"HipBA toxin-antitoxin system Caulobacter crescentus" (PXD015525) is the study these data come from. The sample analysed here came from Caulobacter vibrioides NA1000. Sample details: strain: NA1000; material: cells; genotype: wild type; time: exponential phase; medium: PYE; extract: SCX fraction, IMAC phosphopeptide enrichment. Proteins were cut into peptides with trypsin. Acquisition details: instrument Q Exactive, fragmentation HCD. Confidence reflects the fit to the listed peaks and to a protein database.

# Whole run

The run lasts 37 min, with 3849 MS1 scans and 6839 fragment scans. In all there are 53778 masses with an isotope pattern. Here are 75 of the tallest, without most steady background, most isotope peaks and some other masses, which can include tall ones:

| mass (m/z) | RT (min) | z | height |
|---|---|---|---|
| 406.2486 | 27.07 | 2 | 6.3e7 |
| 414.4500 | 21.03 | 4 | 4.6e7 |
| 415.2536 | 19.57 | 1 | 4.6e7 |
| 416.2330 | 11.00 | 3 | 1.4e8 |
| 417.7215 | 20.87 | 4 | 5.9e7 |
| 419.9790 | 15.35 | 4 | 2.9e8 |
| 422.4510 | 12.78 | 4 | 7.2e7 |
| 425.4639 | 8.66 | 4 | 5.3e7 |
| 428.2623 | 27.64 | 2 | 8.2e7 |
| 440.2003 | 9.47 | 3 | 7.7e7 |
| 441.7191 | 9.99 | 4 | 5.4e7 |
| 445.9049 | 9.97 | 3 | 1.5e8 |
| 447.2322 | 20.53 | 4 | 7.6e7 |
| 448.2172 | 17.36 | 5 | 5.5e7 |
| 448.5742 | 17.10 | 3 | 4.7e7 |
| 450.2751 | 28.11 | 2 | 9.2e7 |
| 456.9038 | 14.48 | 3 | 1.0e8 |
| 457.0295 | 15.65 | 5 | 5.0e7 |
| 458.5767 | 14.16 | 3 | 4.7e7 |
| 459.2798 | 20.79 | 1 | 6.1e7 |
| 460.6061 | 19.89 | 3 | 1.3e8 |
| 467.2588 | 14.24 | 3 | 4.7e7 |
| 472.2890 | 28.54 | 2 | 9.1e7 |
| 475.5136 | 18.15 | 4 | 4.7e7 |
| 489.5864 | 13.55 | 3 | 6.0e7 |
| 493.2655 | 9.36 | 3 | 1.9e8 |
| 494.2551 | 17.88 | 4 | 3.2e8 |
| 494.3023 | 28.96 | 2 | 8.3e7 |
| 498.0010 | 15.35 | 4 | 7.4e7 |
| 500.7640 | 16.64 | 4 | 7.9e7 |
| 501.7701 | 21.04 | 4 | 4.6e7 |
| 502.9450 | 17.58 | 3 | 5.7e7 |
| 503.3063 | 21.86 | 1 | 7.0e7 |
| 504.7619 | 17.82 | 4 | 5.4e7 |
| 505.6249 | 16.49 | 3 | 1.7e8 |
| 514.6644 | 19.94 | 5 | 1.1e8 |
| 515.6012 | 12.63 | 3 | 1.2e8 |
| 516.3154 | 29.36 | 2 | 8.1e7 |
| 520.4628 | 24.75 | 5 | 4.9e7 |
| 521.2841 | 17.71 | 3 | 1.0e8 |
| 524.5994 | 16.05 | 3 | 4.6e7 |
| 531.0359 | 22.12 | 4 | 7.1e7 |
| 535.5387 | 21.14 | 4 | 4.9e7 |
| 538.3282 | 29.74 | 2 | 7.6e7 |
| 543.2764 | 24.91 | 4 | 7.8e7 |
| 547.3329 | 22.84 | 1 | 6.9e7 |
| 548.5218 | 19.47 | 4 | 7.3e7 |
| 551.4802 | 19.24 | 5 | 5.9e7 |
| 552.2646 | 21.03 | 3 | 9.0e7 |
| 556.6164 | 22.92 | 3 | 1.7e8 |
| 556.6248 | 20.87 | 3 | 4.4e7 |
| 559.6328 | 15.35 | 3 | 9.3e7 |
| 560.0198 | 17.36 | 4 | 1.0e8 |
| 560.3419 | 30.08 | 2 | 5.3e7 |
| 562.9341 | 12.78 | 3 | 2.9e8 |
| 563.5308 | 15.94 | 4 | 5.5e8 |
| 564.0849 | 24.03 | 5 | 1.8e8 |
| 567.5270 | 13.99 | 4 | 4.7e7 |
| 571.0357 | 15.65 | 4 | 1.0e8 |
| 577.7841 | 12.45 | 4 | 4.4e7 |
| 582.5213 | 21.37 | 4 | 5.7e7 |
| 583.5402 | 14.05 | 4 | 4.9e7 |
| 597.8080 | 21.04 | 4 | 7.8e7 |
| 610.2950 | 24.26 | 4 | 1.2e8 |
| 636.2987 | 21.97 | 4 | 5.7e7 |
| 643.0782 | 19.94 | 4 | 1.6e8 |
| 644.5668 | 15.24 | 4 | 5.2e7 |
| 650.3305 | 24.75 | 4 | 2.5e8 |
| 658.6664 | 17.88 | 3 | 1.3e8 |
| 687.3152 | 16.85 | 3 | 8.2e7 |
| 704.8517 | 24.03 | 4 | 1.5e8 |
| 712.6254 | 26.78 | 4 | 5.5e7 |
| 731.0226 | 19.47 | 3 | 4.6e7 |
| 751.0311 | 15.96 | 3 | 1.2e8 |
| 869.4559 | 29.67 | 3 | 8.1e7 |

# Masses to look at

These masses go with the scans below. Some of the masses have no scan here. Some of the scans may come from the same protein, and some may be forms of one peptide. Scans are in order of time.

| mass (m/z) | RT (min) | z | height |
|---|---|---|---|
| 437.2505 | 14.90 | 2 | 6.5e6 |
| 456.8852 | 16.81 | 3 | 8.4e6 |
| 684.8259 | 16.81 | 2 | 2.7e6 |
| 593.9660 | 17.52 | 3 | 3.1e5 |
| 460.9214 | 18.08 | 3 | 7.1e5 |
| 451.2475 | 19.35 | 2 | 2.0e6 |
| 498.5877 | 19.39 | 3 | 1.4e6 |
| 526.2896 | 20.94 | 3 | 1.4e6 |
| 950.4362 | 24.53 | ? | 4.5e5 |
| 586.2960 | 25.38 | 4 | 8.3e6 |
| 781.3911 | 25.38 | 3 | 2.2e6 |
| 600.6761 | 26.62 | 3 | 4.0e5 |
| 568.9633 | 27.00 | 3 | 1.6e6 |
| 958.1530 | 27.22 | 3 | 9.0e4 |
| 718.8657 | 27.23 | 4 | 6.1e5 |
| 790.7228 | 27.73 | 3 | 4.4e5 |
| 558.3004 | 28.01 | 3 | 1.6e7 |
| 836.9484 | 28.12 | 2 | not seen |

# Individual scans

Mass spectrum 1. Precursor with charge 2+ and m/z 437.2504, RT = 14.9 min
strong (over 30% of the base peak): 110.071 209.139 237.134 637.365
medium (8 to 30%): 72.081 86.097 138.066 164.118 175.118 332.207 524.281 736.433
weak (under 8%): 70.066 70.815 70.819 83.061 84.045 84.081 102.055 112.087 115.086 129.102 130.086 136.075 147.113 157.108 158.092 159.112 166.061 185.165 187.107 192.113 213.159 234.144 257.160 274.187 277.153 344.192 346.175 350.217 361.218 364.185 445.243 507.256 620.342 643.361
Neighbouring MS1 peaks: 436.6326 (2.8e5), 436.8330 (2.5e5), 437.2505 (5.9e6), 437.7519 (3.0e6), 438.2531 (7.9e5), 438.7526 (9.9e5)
Annotation: 175.118 = y1 | 274.187 = y2 | 361.218 = y3 | 524.281 = y4 | 637.365 = y5 | 736.433 = y6 | 237.134 = b2 | 350.217 = b3 | 157.108 = y1-H2O | 158.092 = y1-NH3 | 257.160 = y2-NH3 | 344.192 = y3-NH3 | 507.256 = y4-NH3 | 620.342 = y5-NH3 | 332.207 = b3-H2O | 209.139 = a2 | 159.112 = int(SV-CO) | 185.165 = int(VL-CO) | 187.107 = int(SV) | 213.159 = int(VL) | 277.153 = int(LY) | 346.175 = int(LYS-H2O) | 364.185 = int(LYS) | 72.081 = imm(V) | 86.097 = imm(L/I) | 110.071 = imm(H) | 112.087 = imm(R-NH3) | 136.075 = imm(Y)
Best candidate: HVLYSVR (confidence 99%)

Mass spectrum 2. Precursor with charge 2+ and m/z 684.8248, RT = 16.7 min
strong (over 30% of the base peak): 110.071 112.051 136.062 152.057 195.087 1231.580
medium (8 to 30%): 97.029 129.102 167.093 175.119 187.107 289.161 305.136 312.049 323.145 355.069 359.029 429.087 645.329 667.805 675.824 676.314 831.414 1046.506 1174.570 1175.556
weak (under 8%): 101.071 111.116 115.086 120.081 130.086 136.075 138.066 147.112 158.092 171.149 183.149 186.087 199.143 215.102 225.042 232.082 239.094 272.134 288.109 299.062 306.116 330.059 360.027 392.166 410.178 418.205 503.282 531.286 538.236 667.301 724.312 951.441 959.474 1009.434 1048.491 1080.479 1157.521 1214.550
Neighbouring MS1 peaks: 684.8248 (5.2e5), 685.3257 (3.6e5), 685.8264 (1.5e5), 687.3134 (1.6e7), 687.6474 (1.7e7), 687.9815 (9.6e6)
Annotation: 175.119 = y1 | 289.161 = y2 | 418.205 = y3 | 531.286 = y4 | 645.329 = y5 | 831.414 = y6 | 959.474 = y7 | 1046.506 = y8 | 1174.570 = y9 | 1231.580 = y10 | 195.087 = b2 | 323.145 = b3 | 410.178 = b4 | 538.236 = b5 | 724.312 = b6 | 951.441 = b8 | 1080.479 = b9 | 158.092 = y1-NH3 | 272.134 = y2-NH3 | 1157.521 = y9-NH3 | 1214.550 = y10-NH3 | 305.136 = b3-H2O | 306.116 = b3-NH3 | 392.166 = b4-H2O | 167.093 = a2 | 675.824 = prec-H2O++ | 676.314 = prec-NH3++ | 186.087 = int(GQ) | 101.071 = imm(Q) | 110.071 = imm(H)
Best candidate: HGQSQWNLENR (confidence 99%)

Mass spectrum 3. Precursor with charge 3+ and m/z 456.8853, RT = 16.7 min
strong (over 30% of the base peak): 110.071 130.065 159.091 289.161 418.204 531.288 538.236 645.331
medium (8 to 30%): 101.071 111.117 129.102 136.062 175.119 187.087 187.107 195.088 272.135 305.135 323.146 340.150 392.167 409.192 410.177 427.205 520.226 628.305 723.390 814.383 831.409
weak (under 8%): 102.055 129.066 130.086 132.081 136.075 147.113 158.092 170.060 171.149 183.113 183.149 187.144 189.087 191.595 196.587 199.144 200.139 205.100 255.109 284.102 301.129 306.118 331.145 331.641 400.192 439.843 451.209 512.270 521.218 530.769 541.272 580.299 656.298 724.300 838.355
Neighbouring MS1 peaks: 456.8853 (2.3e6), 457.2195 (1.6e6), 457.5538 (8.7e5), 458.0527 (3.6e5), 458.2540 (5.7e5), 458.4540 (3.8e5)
Same neutral mass as scan 2, in a different charge state and at about the same time. Shared peaks include scan 2's b4, b5, y1, y2, y3, y4, y5 and y6.
Annotation: 175.119 = y1 | 289.161 = y2 | 418.204 = y3 | 531.288 = y4 | 645.331 = y5 | 831.409 = y6 | 195.088 = b2 | 323.146 = b3 | 410.177 = b4 | 538.236 = b5 | 838.355 = b7 | 158.092 = y1-NH3 | 272.135 = y2-NH3 | 400.192 = y3-H2O | 628.305 = y5-NH3 | 814.383 = y6-NH3 | 305.135 = b3-H2O | 306.118 = b3-NH3 | 392.167 = b4-H2O | 196.587 = b4-H2O++ | 520.226 = b5-H2O | 451.209 = prec-NH3+++ | 301.129 = int(WN) | 101.071 = imm(Q) | 102.055 = imm(E) | 110.071 = imm(H) | 159.091 = imm(W)
Best candidate: HGQSQWNLENR (confidence 99%)

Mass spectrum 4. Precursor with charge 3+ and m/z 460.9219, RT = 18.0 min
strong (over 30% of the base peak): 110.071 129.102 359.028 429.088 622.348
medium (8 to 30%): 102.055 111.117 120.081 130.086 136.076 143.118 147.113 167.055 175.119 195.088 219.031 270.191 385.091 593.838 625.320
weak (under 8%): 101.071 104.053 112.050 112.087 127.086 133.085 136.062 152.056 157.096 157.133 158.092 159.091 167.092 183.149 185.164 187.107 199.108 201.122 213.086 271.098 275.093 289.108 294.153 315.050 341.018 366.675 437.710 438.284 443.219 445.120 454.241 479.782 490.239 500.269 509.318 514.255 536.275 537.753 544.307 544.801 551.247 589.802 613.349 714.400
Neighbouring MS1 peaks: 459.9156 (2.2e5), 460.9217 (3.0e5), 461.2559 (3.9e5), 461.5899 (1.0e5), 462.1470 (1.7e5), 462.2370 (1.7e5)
Annotation: 175.119 = y1 | 479.782 = y7++ | 544.307 = y8++ | 593.838 = y9++ | 622.348 = y10++ | 195.088 = b2 | 294.153 = b3 | 158.092 = y1-NH3 | 500.269 = y3-NH3 | 714.400 = y5-NH3 | 167.092 = a2 | 101.071 = imm(Q) | 102.055 = imm(E) | 110.071 = imm(H) | 112.087 = imm(R-NH3) | 159.091 = imm(W)
Best candidate: HGVEQVTIWRR (confidence 99%)

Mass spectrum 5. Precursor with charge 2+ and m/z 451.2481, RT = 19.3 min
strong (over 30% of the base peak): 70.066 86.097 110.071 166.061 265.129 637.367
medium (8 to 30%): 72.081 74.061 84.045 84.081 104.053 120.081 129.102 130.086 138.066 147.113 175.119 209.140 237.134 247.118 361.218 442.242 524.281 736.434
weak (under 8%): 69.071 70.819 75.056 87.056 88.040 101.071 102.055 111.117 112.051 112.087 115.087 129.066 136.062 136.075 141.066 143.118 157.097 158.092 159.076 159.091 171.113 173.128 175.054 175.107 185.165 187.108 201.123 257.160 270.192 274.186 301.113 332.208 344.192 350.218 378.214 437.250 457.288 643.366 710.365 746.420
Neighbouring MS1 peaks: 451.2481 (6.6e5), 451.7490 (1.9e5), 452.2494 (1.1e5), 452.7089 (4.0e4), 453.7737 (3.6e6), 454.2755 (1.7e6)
Relative to scan 1, this peptide measures about 28.00 Da heavier. Shared peaks include scan 1's y1, y2, y3, y4, y5 and y6. Moved by the same mass: scan 1's b2 to 265.129, b3 to 378.214.
Annotation: 175.119 = y1 | 274.186 = y2 | 361.218 = y3 | 524.281 = y4 | 637.367 = y5 | 736.434 = y6 | 166.061 = b1 | 265.129 = b2 | 378.214 = b3 | 158.092 = y1-NH3 | 257.160 = y2-NH3 | 344.192 = y3-NH3 | 247.118 = b2-H2O | 138.066 = a1 | 237.134 = a2 | 350.218 = a3 | 442.242 = prec-H2O++ | 187.108 = int(SV) | 72.081 = imm(V) | 86.097 = imm(L/I) | 110.071 = imm(H) | 112.087 = imm(R-NH3) | 136.075 = imm(Y)
Best candidate: [+27.9949]-HVLYSVR (confidence 90%)

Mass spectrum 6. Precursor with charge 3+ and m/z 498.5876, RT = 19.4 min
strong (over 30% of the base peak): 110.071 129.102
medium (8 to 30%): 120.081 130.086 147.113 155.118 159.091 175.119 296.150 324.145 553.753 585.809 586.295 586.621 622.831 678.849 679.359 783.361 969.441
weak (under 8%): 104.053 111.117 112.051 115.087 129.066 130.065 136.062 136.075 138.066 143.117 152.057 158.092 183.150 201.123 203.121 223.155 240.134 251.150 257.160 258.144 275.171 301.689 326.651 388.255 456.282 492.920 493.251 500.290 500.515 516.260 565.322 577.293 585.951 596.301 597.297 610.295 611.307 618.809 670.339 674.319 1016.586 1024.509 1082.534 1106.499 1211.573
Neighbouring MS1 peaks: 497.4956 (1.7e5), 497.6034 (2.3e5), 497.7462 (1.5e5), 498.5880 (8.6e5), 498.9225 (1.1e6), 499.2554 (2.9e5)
Annotation: 147.113 = y1 | 275.171 = y2 | 388.255 = y3 | 585.809 = y10++ | 678.849 = y11++ | 324.145 = b2 | 326.651 = b5++ | 1106.499 = b9 | 553.753 = b9++ | 610.295 = b10++ | 674.319 = b11++ | 129.102 = y1-H2O | 130.086 = y1-NH3 | 257.160 = y2-H2O | 258.144 = y2-NH3 | 577.293 = y10-NH3++ | 670.339 = y11-NH3++ | 296.150 = a2 | 110.071 = imm(H) | 159.091 = imm(W)
Best candidate: HWGDRPLEDLQK (confidence 99%)

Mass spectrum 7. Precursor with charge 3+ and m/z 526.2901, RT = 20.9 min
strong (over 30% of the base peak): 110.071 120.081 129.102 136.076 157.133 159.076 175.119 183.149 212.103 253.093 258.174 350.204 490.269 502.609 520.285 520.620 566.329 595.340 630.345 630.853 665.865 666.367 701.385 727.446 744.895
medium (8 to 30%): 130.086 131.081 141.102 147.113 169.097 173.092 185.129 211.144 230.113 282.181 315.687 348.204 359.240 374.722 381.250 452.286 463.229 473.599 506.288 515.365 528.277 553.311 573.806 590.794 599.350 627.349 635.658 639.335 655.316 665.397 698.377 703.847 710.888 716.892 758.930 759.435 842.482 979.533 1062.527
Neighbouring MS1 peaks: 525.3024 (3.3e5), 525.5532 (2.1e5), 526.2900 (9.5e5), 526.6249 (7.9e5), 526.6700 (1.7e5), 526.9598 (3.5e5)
Annotation: 175.119 = y1 | 359.240 = y3 | 258.174 = y4++ | 315.687 = y5++ | 473.599 = y12+++ | 502.609 = y13+++ | 159.076 = b2 | 230.113 = b3 | 1062.527 = b10 | 573.806 = y9-NH3++ | 630.345 = y10-NH3++ | 665.865 = y11-NH3++ | 701.385 = y12-NH3++ | 744.895 = y13-NH3++ | 212.103 = b3-H2O | 131.081 = a2 | 520.285 = prec-H2O+++ | 520.620 = prec-NH3+++ | 136.076 = imm(Y) | 630.853 = y10-NH3++ iso1 | 666.367 = y11-NH3++ iso1
Best candidate: ASAALDRYVDRLAR (confidence 99%)

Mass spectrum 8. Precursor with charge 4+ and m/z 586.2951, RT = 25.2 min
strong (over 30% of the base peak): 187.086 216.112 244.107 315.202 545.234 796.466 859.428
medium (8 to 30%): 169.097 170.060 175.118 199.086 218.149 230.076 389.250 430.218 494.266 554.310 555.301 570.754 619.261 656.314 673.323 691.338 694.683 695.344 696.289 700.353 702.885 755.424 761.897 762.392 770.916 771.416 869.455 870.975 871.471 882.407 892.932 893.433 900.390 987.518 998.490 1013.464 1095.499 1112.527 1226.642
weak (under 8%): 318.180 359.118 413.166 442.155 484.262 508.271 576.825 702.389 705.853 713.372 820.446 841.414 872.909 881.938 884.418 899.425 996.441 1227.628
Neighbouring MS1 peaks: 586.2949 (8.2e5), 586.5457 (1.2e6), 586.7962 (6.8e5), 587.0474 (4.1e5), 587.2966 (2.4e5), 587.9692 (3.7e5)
Annotation: 218.149 = y2 | 315.202 = y3 | 691.338 = y6 | 859.428 = y8 | 430.218 = y8++ | 987.518 = y9 | 494.266 = y9++ | 702.389 = y13++ | 770.916 = y14++ | 820.446 = y15++ | 870.975 = y16++ | 700.353 = y19+++ | 244.107 = b2 | 673.323 = y6-H2O | 841.414 = y8-H2O | 216.112 = a2 | 169.097 = int(PA) | 230.076 = int(ND) | 318.180 = int(GFL) | 359.118 = int(NDE) | 545.234 = int(PANFD) | 702.885 = y13++ iso1 | 771.416 = y14++ iso1 | 871.471 = y16++ iso1
Best candidate: GWNDETVHGFLVKPANFDPAK (confidence 99%)

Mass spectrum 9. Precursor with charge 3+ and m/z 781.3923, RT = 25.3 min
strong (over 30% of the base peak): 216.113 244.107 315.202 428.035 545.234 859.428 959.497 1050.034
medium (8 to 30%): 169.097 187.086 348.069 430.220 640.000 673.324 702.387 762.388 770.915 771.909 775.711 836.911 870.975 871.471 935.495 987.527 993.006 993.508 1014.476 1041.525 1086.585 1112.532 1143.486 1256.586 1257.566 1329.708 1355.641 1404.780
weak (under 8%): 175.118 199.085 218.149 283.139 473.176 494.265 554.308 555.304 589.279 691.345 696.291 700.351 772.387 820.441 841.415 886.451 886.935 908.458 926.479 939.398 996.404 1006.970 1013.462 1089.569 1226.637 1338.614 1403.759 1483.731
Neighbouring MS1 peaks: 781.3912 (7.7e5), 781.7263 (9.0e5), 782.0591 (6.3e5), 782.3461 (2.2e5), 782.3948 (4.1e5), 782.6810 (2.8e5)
Same neutral mass as scan 8, at another charge and at about the same time. The peaks in common include scan 8's y8++, y9, y9++, y13++, y14++, y15++, y16++ and y19+++.
Annotation: 218.149 = y2 | 315.202 = y3 | 691.345 = y6 | 762.388 = y7 | 859.428 = y8 | 430.220 = y8++ | 987.527 = y9 | 494.265 = y9++ | 1086.585 = y10 | 1403.759 = y13 | 702.387 = y13++ | 770.915 = y14++ | 820.441 = y15++ | 870.975 = y16++ | 935.495 = y17++ | 993.006 = y18++ | 1050.034 = y19++ | 700.351 = y19+++ | 244.107 = b2 | 473.176 = b4 | 939.398 = b8 | 996.404 = b9 | 1143.486 = b10 | 1256.586 = b11 | 1355.641 = b12 | 1483.731 = b13 | 1014.476 = b18++ | 673.324 = y6-H2O | 841.415 = y8-H2O | 1329.708 = y12-NH3 | 926.479 = y17-H2O++ | 1041.525 = y19-NH3++ | 1338.614 = b12-NH3 | 216.113 = a2 | 775.711 = prec-NH3+++ | 169.097 = int(PA) | 283.139 = int(PAN) | 545.234 = int(PANFD) | 871.471 = y16++ iso1 | 993.508 = y18++ iso1
Best candidate: GWNDETVHGFLVKPANFDPAK (confidence 99%)

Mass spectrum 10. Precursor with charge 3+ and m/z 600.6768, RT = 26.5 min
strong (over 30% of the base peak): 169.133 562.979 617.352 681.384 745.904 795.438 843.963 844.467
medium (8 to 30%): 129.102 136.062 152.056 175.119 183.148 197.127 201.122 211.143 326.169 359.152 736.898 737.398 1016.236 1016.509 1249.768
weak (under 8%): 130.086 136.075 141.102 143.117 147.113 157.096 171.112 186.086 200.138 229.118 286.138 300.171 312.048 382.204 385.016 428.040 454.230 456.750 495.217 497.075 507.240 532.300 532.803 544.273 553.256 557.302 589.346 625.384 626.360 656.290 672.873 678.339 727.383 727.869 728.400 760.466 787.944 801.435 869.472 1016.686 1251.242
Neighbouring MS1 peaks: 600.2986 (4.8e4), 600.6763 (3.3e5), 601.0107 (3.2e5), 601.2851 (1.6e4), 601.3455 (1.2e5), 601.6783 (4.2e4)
Annotation: 175.119 = y1 | 532.300 = y9++ | 617.352 = y11++ | 681.384 = y12++ | 745.904 = y13++ | 795.438 = y14++ | 843.963 = y15++ | 562.979 = y15+++ | 211.143 = b2 | 672.873 = y12-NH3++ | 736.898 = y13-H2O++ | 737.398 = y13-NH3++ | 183.148 = a2 | 143.117 = int(GL-CO) | 169.133 = int(PV-CO) | 171.112 = int(GL) | 186.086 = int(QG) | 197.127 = int(PV) | 201.122 = int(VE-CO) | 229.118 = int(VE) | 326.169 = int(PVE) | 454.230 = int(PVEQ) | 532.803 = y9++ iso1 | 844.467 = y15++ iso1
Best candidate: IPVEQGLATFTALQRR (confidence 90%)

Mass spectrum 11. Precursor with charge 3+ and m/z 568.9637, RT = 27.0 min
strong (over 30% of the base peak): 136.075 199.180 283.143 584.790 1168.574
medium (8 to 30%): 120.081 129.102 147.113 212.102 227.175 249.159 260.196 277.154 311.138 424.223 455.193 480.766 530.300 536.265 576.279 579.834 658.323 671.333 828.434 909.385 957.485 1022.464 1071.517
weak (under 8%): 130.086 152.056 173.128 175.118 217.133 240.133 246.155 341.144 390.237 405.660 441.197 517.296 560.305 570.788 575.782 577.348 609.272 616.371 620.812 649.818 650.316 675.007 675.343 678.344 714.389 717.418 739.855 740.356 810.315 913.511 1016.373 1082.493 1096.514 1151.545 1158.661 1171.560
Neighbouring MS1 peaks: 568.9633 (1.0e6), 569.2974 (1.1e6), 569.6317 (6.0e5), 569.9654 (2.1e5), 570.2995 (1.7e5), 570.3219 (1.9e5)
Annotation: 147.113 = y1 | 260.196 = y2 | 714.389 = y5 | 828.434 = y6 | 957.485 = y7 | 1071.517 = y8 | 536.265 = y8++ | 1168.574 = y9 | 584.790 = y9++ | 658.323 = y10++ | 739.855 = y11++ | 227.175 = b2 | 390.237 = b3 | 129.102 = y1-H2O | 130.086 = y1-NH3 | 560.305 = y4-NH3 | 1151.545 = y9-NH3 | 575.782 = y9-H2O++ | 576.279 = y9-NH3++ | 199.180 = a2 | 212.102 = int(PN) | 249.159 = int(LY-CO) | 277.154 = int(LY) | 283.143 = int(YF-CO) | 311.138 = int(YF) | 341.144 = int(PNE) | 424.223 = int(LYF) | 810.315 = int(PNENHW[+31.9898]) | 120.081 = imm(F) | 136.075 = imm(Y) | 740.356 = y11++ iso1
Best candidate: LLYFPNENHW[+31.9898]VLK (confidence 85%) or something else (confidence 15%)

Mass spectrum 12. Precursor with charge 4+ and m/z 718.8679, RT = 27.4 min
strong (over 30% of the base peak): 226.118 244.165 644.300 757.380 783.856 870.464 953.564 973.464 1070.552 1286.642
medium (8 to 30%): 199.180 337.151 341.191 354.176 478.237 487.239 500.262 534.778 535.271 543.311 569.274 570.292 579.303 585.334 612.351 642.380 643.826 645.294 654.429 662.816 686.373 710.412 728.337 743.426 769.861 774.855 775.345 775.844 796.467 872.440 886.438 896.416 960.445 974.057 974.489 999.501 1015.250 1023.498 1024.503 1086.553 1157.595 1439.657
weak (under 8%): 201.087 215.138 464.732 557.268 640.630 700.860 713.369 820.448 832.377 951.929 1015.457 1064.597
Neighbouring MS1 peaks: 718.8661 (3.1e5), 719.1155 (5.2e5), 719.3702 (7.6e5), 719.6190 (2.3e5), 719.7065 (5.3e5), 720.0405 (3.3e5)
Annotation: 244.165 = y2 | 543.311 = y5 | 642.380 = y6 | 743.426 = y7 | 953.564 = y9 | 872.440 = y22+++ | 585.334 = b5 | 886.438 = b7 | 1023.498 = b8 | 569.274 = b9++ | 783.856 = b12++ | 832.377 = b13++ | 896.416 = b14++ | 960.445 = b15++ | 640.630 = b15+++ | 1064.597 = y10-NH3 | 774.855 = b12-H2O++ | 775.345 = b12-NH3++ | 951.929 = b15-NH3++ | 354.176 = int(QPQ)
Best candidate: TRVLDWDHNWDQPQQPLTVLADPK (confidence 99%)

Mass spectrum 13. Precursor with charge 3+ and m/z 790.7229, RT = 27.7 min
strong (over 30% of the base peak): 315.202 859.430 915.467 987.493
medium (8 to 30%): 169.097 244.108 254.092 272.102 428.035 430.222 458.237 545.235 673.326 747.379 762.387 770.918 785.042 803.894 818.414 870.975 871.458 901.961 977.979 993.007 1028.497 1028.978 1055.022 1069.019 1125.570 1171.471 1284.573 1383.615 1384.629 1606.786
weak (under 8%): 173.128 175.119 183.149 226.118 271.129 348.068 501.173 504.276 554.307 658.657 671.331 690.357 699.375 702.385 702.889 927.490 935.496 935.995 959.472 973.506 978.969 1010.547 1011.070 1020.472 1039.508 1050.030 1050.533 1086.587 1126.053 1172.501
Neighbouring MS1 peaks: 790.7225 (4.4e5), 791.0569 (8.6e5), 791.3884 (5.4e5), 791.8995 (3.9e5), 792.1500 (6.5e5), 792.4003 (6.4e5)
Relative to scan 9, this peptide measures about 27.99 Da heavier. Recurring here: scan 9's y8, y10, y13++, y14++, y16++, y17++, y18++ and y19++. Shifted by that mass: that scan's b2 to 272.102, b4 to 501.173, b10 to 1171.471, b11 to 1284.573, b12 to 1383.615.
Annotation: 315.202 = y3 | 430.222 = y4 | 762.387 = y7 | 859.430 = y8 | 1086.587 = y10 | 702.385 = y13++ | 770.918 = y14++ | 870.975 = y16++ | 935.496 = y17++ | 993.007 = y18++ | 1050.030 = y19++ | 272.102 = b2 | 501.173 = b4 | 1171.471 = b10 | 1284.573 = b11 | 1383.615 = b12 | 673.326 = y6-H2O | 254.092 = b2-H2O | 244.108 = a2 | 785.042 = prec-NH3+++ | 545.235 = int(PANFD) | 935.995 = y17++ iso1 | 1050.533 = y19++ iso1 | 1384.629 = b12 iso1
Best candidate: [+27.9949]-GWNDETVHGFLVKPANFDPAK (confidence 75%) or something else (confidence 25%)

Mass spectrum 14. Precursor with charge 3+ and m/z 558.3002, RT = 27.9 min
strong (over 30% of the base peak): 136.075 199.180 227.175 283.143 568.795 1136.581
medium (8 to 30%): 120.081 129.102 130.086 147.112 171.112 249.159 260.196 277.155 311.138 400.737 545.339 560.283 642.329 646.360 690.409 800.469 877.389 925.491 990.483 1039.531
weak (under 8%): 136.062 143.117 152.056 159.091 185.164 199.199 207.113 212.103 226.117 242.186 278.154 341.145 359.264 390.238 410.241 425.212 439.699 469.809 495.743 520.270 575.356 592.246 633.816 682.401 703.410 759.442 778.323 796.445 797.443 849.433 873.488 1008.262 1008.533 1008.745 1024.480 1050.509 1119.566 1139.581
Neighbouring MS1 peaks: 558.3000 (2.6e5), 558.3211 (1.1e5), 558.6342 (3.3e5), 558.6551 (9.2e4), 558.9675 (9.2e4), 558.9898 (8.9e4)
Relative to scan 11, this peptide measures about 31.99 Da lighter. Recurring here: that scan's b2, b3, y1 and y2. Moved by the same mass, divided by the ion's charge: scan 11's y5 to 682.401, y6 to 796.445, y7 to 925.491, y8 to 1039.531, y8++ to 520.270.
Annotation: 147.112 = y1 | 260.196 = y2 | 359.264 = y3 | 545.339 = y4 | 682.401 = y5 | 796.445 = y6 | 925.491 = y7 | 1039.531 = y8 | 520.270 = y8++ | 1136.581 = y9 | 568.795 = y9++ | 642.329 = y10++ | 227.175 = b2 | 390.238 = b3 | 129.102 = y1-H2O | 130.086 = y1-NH3 | 242.186 = y2-H2O | 560.283 = y9-NH3++ | 633.816 = y10-NH3++ | 199.180 = a2 | 212.103 = int(PN) | 249.159 = int(LY-CO) | 277.155 = int(LY) | 283.143 = int(YF-CO) | 311.138 = int(YF) | 341.145 = int(PNE) | 592.246 = int(PNENH) | 778.323 = int(PNENHW) | 120.081 = imm(F) | 136.075 = imm(Y) | 159.091 = imm(W)
Best candidate: LLYFPNENHWVLK (confidence 99%)

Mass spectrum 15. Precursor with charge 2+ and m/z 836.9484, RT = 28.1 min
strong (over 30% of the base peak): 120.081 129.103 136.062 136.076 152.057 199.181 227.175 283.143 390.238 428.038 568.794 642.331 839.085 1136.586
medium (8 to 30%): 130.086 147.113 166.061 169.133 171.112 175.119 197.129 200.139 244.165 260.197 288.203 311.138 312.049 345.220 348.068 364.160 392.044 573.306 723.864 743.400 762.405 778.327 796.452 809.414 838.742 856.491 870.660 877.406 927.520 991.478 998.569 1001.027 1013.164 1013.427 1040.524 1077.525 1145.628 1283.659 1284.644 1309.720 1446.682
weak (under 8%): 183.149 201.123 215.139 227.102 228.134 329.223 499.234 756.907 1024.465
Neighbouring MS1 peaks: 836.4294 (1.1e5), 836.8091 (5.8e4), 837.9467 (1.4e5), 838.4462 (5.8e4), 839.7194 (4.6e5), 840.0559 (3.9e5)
Same neutral mass as scan 14, at another charge and at about the same time. Recurring here: scan 14's b2, b3, y1, y2, y6, y9, y9++ and y10++.
Annotation: 147.113 = y1 | 260.197 = y2 | 796.452 = y6 | 1136.586 = y9 | 568.794 = y9++ | 1283.659 = y10 | 642.331 = y10++ | 723.864 = y11++ | 227.175 = b2 | 390.238 = b3 | 991.478 = b8 | 129.103 = y1-H2O | 130.086 = y1-NH3 | 199.181 = a2 | 283.143 = int(YF-CO) | 311.138 = int(YF) | 778.327 = int(PNENHW) | 120.081 = imm(F) | 136.076 = imm(Y)
Best candidate: LLYFPNENHWVLK (confidence 99%)

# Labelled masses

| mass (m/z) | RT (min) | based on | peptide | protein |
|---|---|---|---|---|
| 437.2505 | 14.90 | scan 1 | HVLYSVR | Acylamino-acid-releasing enzyme (A0A0H3C9P9) |
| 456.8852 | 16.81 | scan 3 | HGQSQWNLENR | gpmA |
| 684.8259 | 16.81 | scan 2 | HGQSQWNLENR | gpmA |
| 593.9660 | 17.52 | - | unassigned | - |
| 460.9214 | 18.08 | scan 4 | HGVEQVTIWRR | gpmA |
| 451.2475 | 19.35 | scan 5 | [+27.9949]-HVLYSVR | Acylamino-acid-releasing enzyme (A0A0H3C9P9) |
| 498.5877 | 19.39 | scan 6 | HWGDRPLEDLQK | Acylamino-acid-releasing enzyme (A0A0H3C9P9) |
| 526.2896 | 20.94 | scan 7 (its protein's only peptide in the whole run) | ASAALDRYVDRLAR | Glucokinase (A0A0H3CAT2) (rests on one peptide) |
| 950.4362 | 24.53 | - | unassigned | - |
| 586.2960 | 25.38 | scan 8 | GWNDETVHGFLVKPANFDPAK | Acylamino-acid-releasing enzyme (A0A0H3C9P9) |
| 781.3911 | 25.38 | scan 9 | GWNDETVHGFLVKPANFDPAK | Acylamino-acid-releasing enzyme (A0A0H3C9P9) |
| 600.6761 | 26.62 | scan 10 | IPVEQGLATFTALQRR | Acylamino-acid-releasing enzyme (A0A0H3C9P9) |
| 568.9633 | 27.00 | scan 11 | LLYFPNENHW[+31.9898]VLK | Acylamino-acid-releasing enzyme (A0A0H3C9P9) |
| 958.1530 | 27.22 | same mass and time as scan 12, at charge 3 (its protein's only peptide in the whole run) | TRVLDWDHNWDQPQQPLTVLADPK | Glucosylceramidase (A0A0H3C8X1) (rests on one peptide) |
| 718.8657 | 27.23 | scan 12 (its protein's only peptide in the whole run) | TRVLDWDHNWDQPQQPLTVLADPK | Glucosylceramidase (A0A0H3C8X1) (rests on one peptide) |
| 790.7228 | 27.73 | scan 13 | [+27.9949]-GWNDETVHGFLVKPANFDPAK (uncertain) | Acylamino-acid-releasing enzyme (A0A0H3C9P9), if the peptide is right |
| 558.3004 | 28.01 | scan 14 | LLYFPNENHWVLK | Acylamino-acid-releasing enzyme (A0A0H3C9P9) |
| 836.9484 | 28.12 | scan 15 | LLYFPNENHWVLK | Acylamino-acid-releasing enzyme (A0A0H3C9P9) |

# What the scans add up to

- Scans 1, 5, 6, 8, 9, 10, 11, 14 and 15: 5 peptides of Acylamino-acid-releasing enzyme (CCNA_02065, A0A0H3C9P9). These scans cover residues 59-65, 445-465, 523-534, 641-656 and 662-674 of its 700 residues. Scan 13 may belong here too.
- Scans 2, 3 and 4: 2 peptides of 2,3-bisphosphoglycerate-dependent phosphoglycerate mutase (gpmA, B8GYN6). These scans cover residues 9-19 and 105-115 of its 237 residues.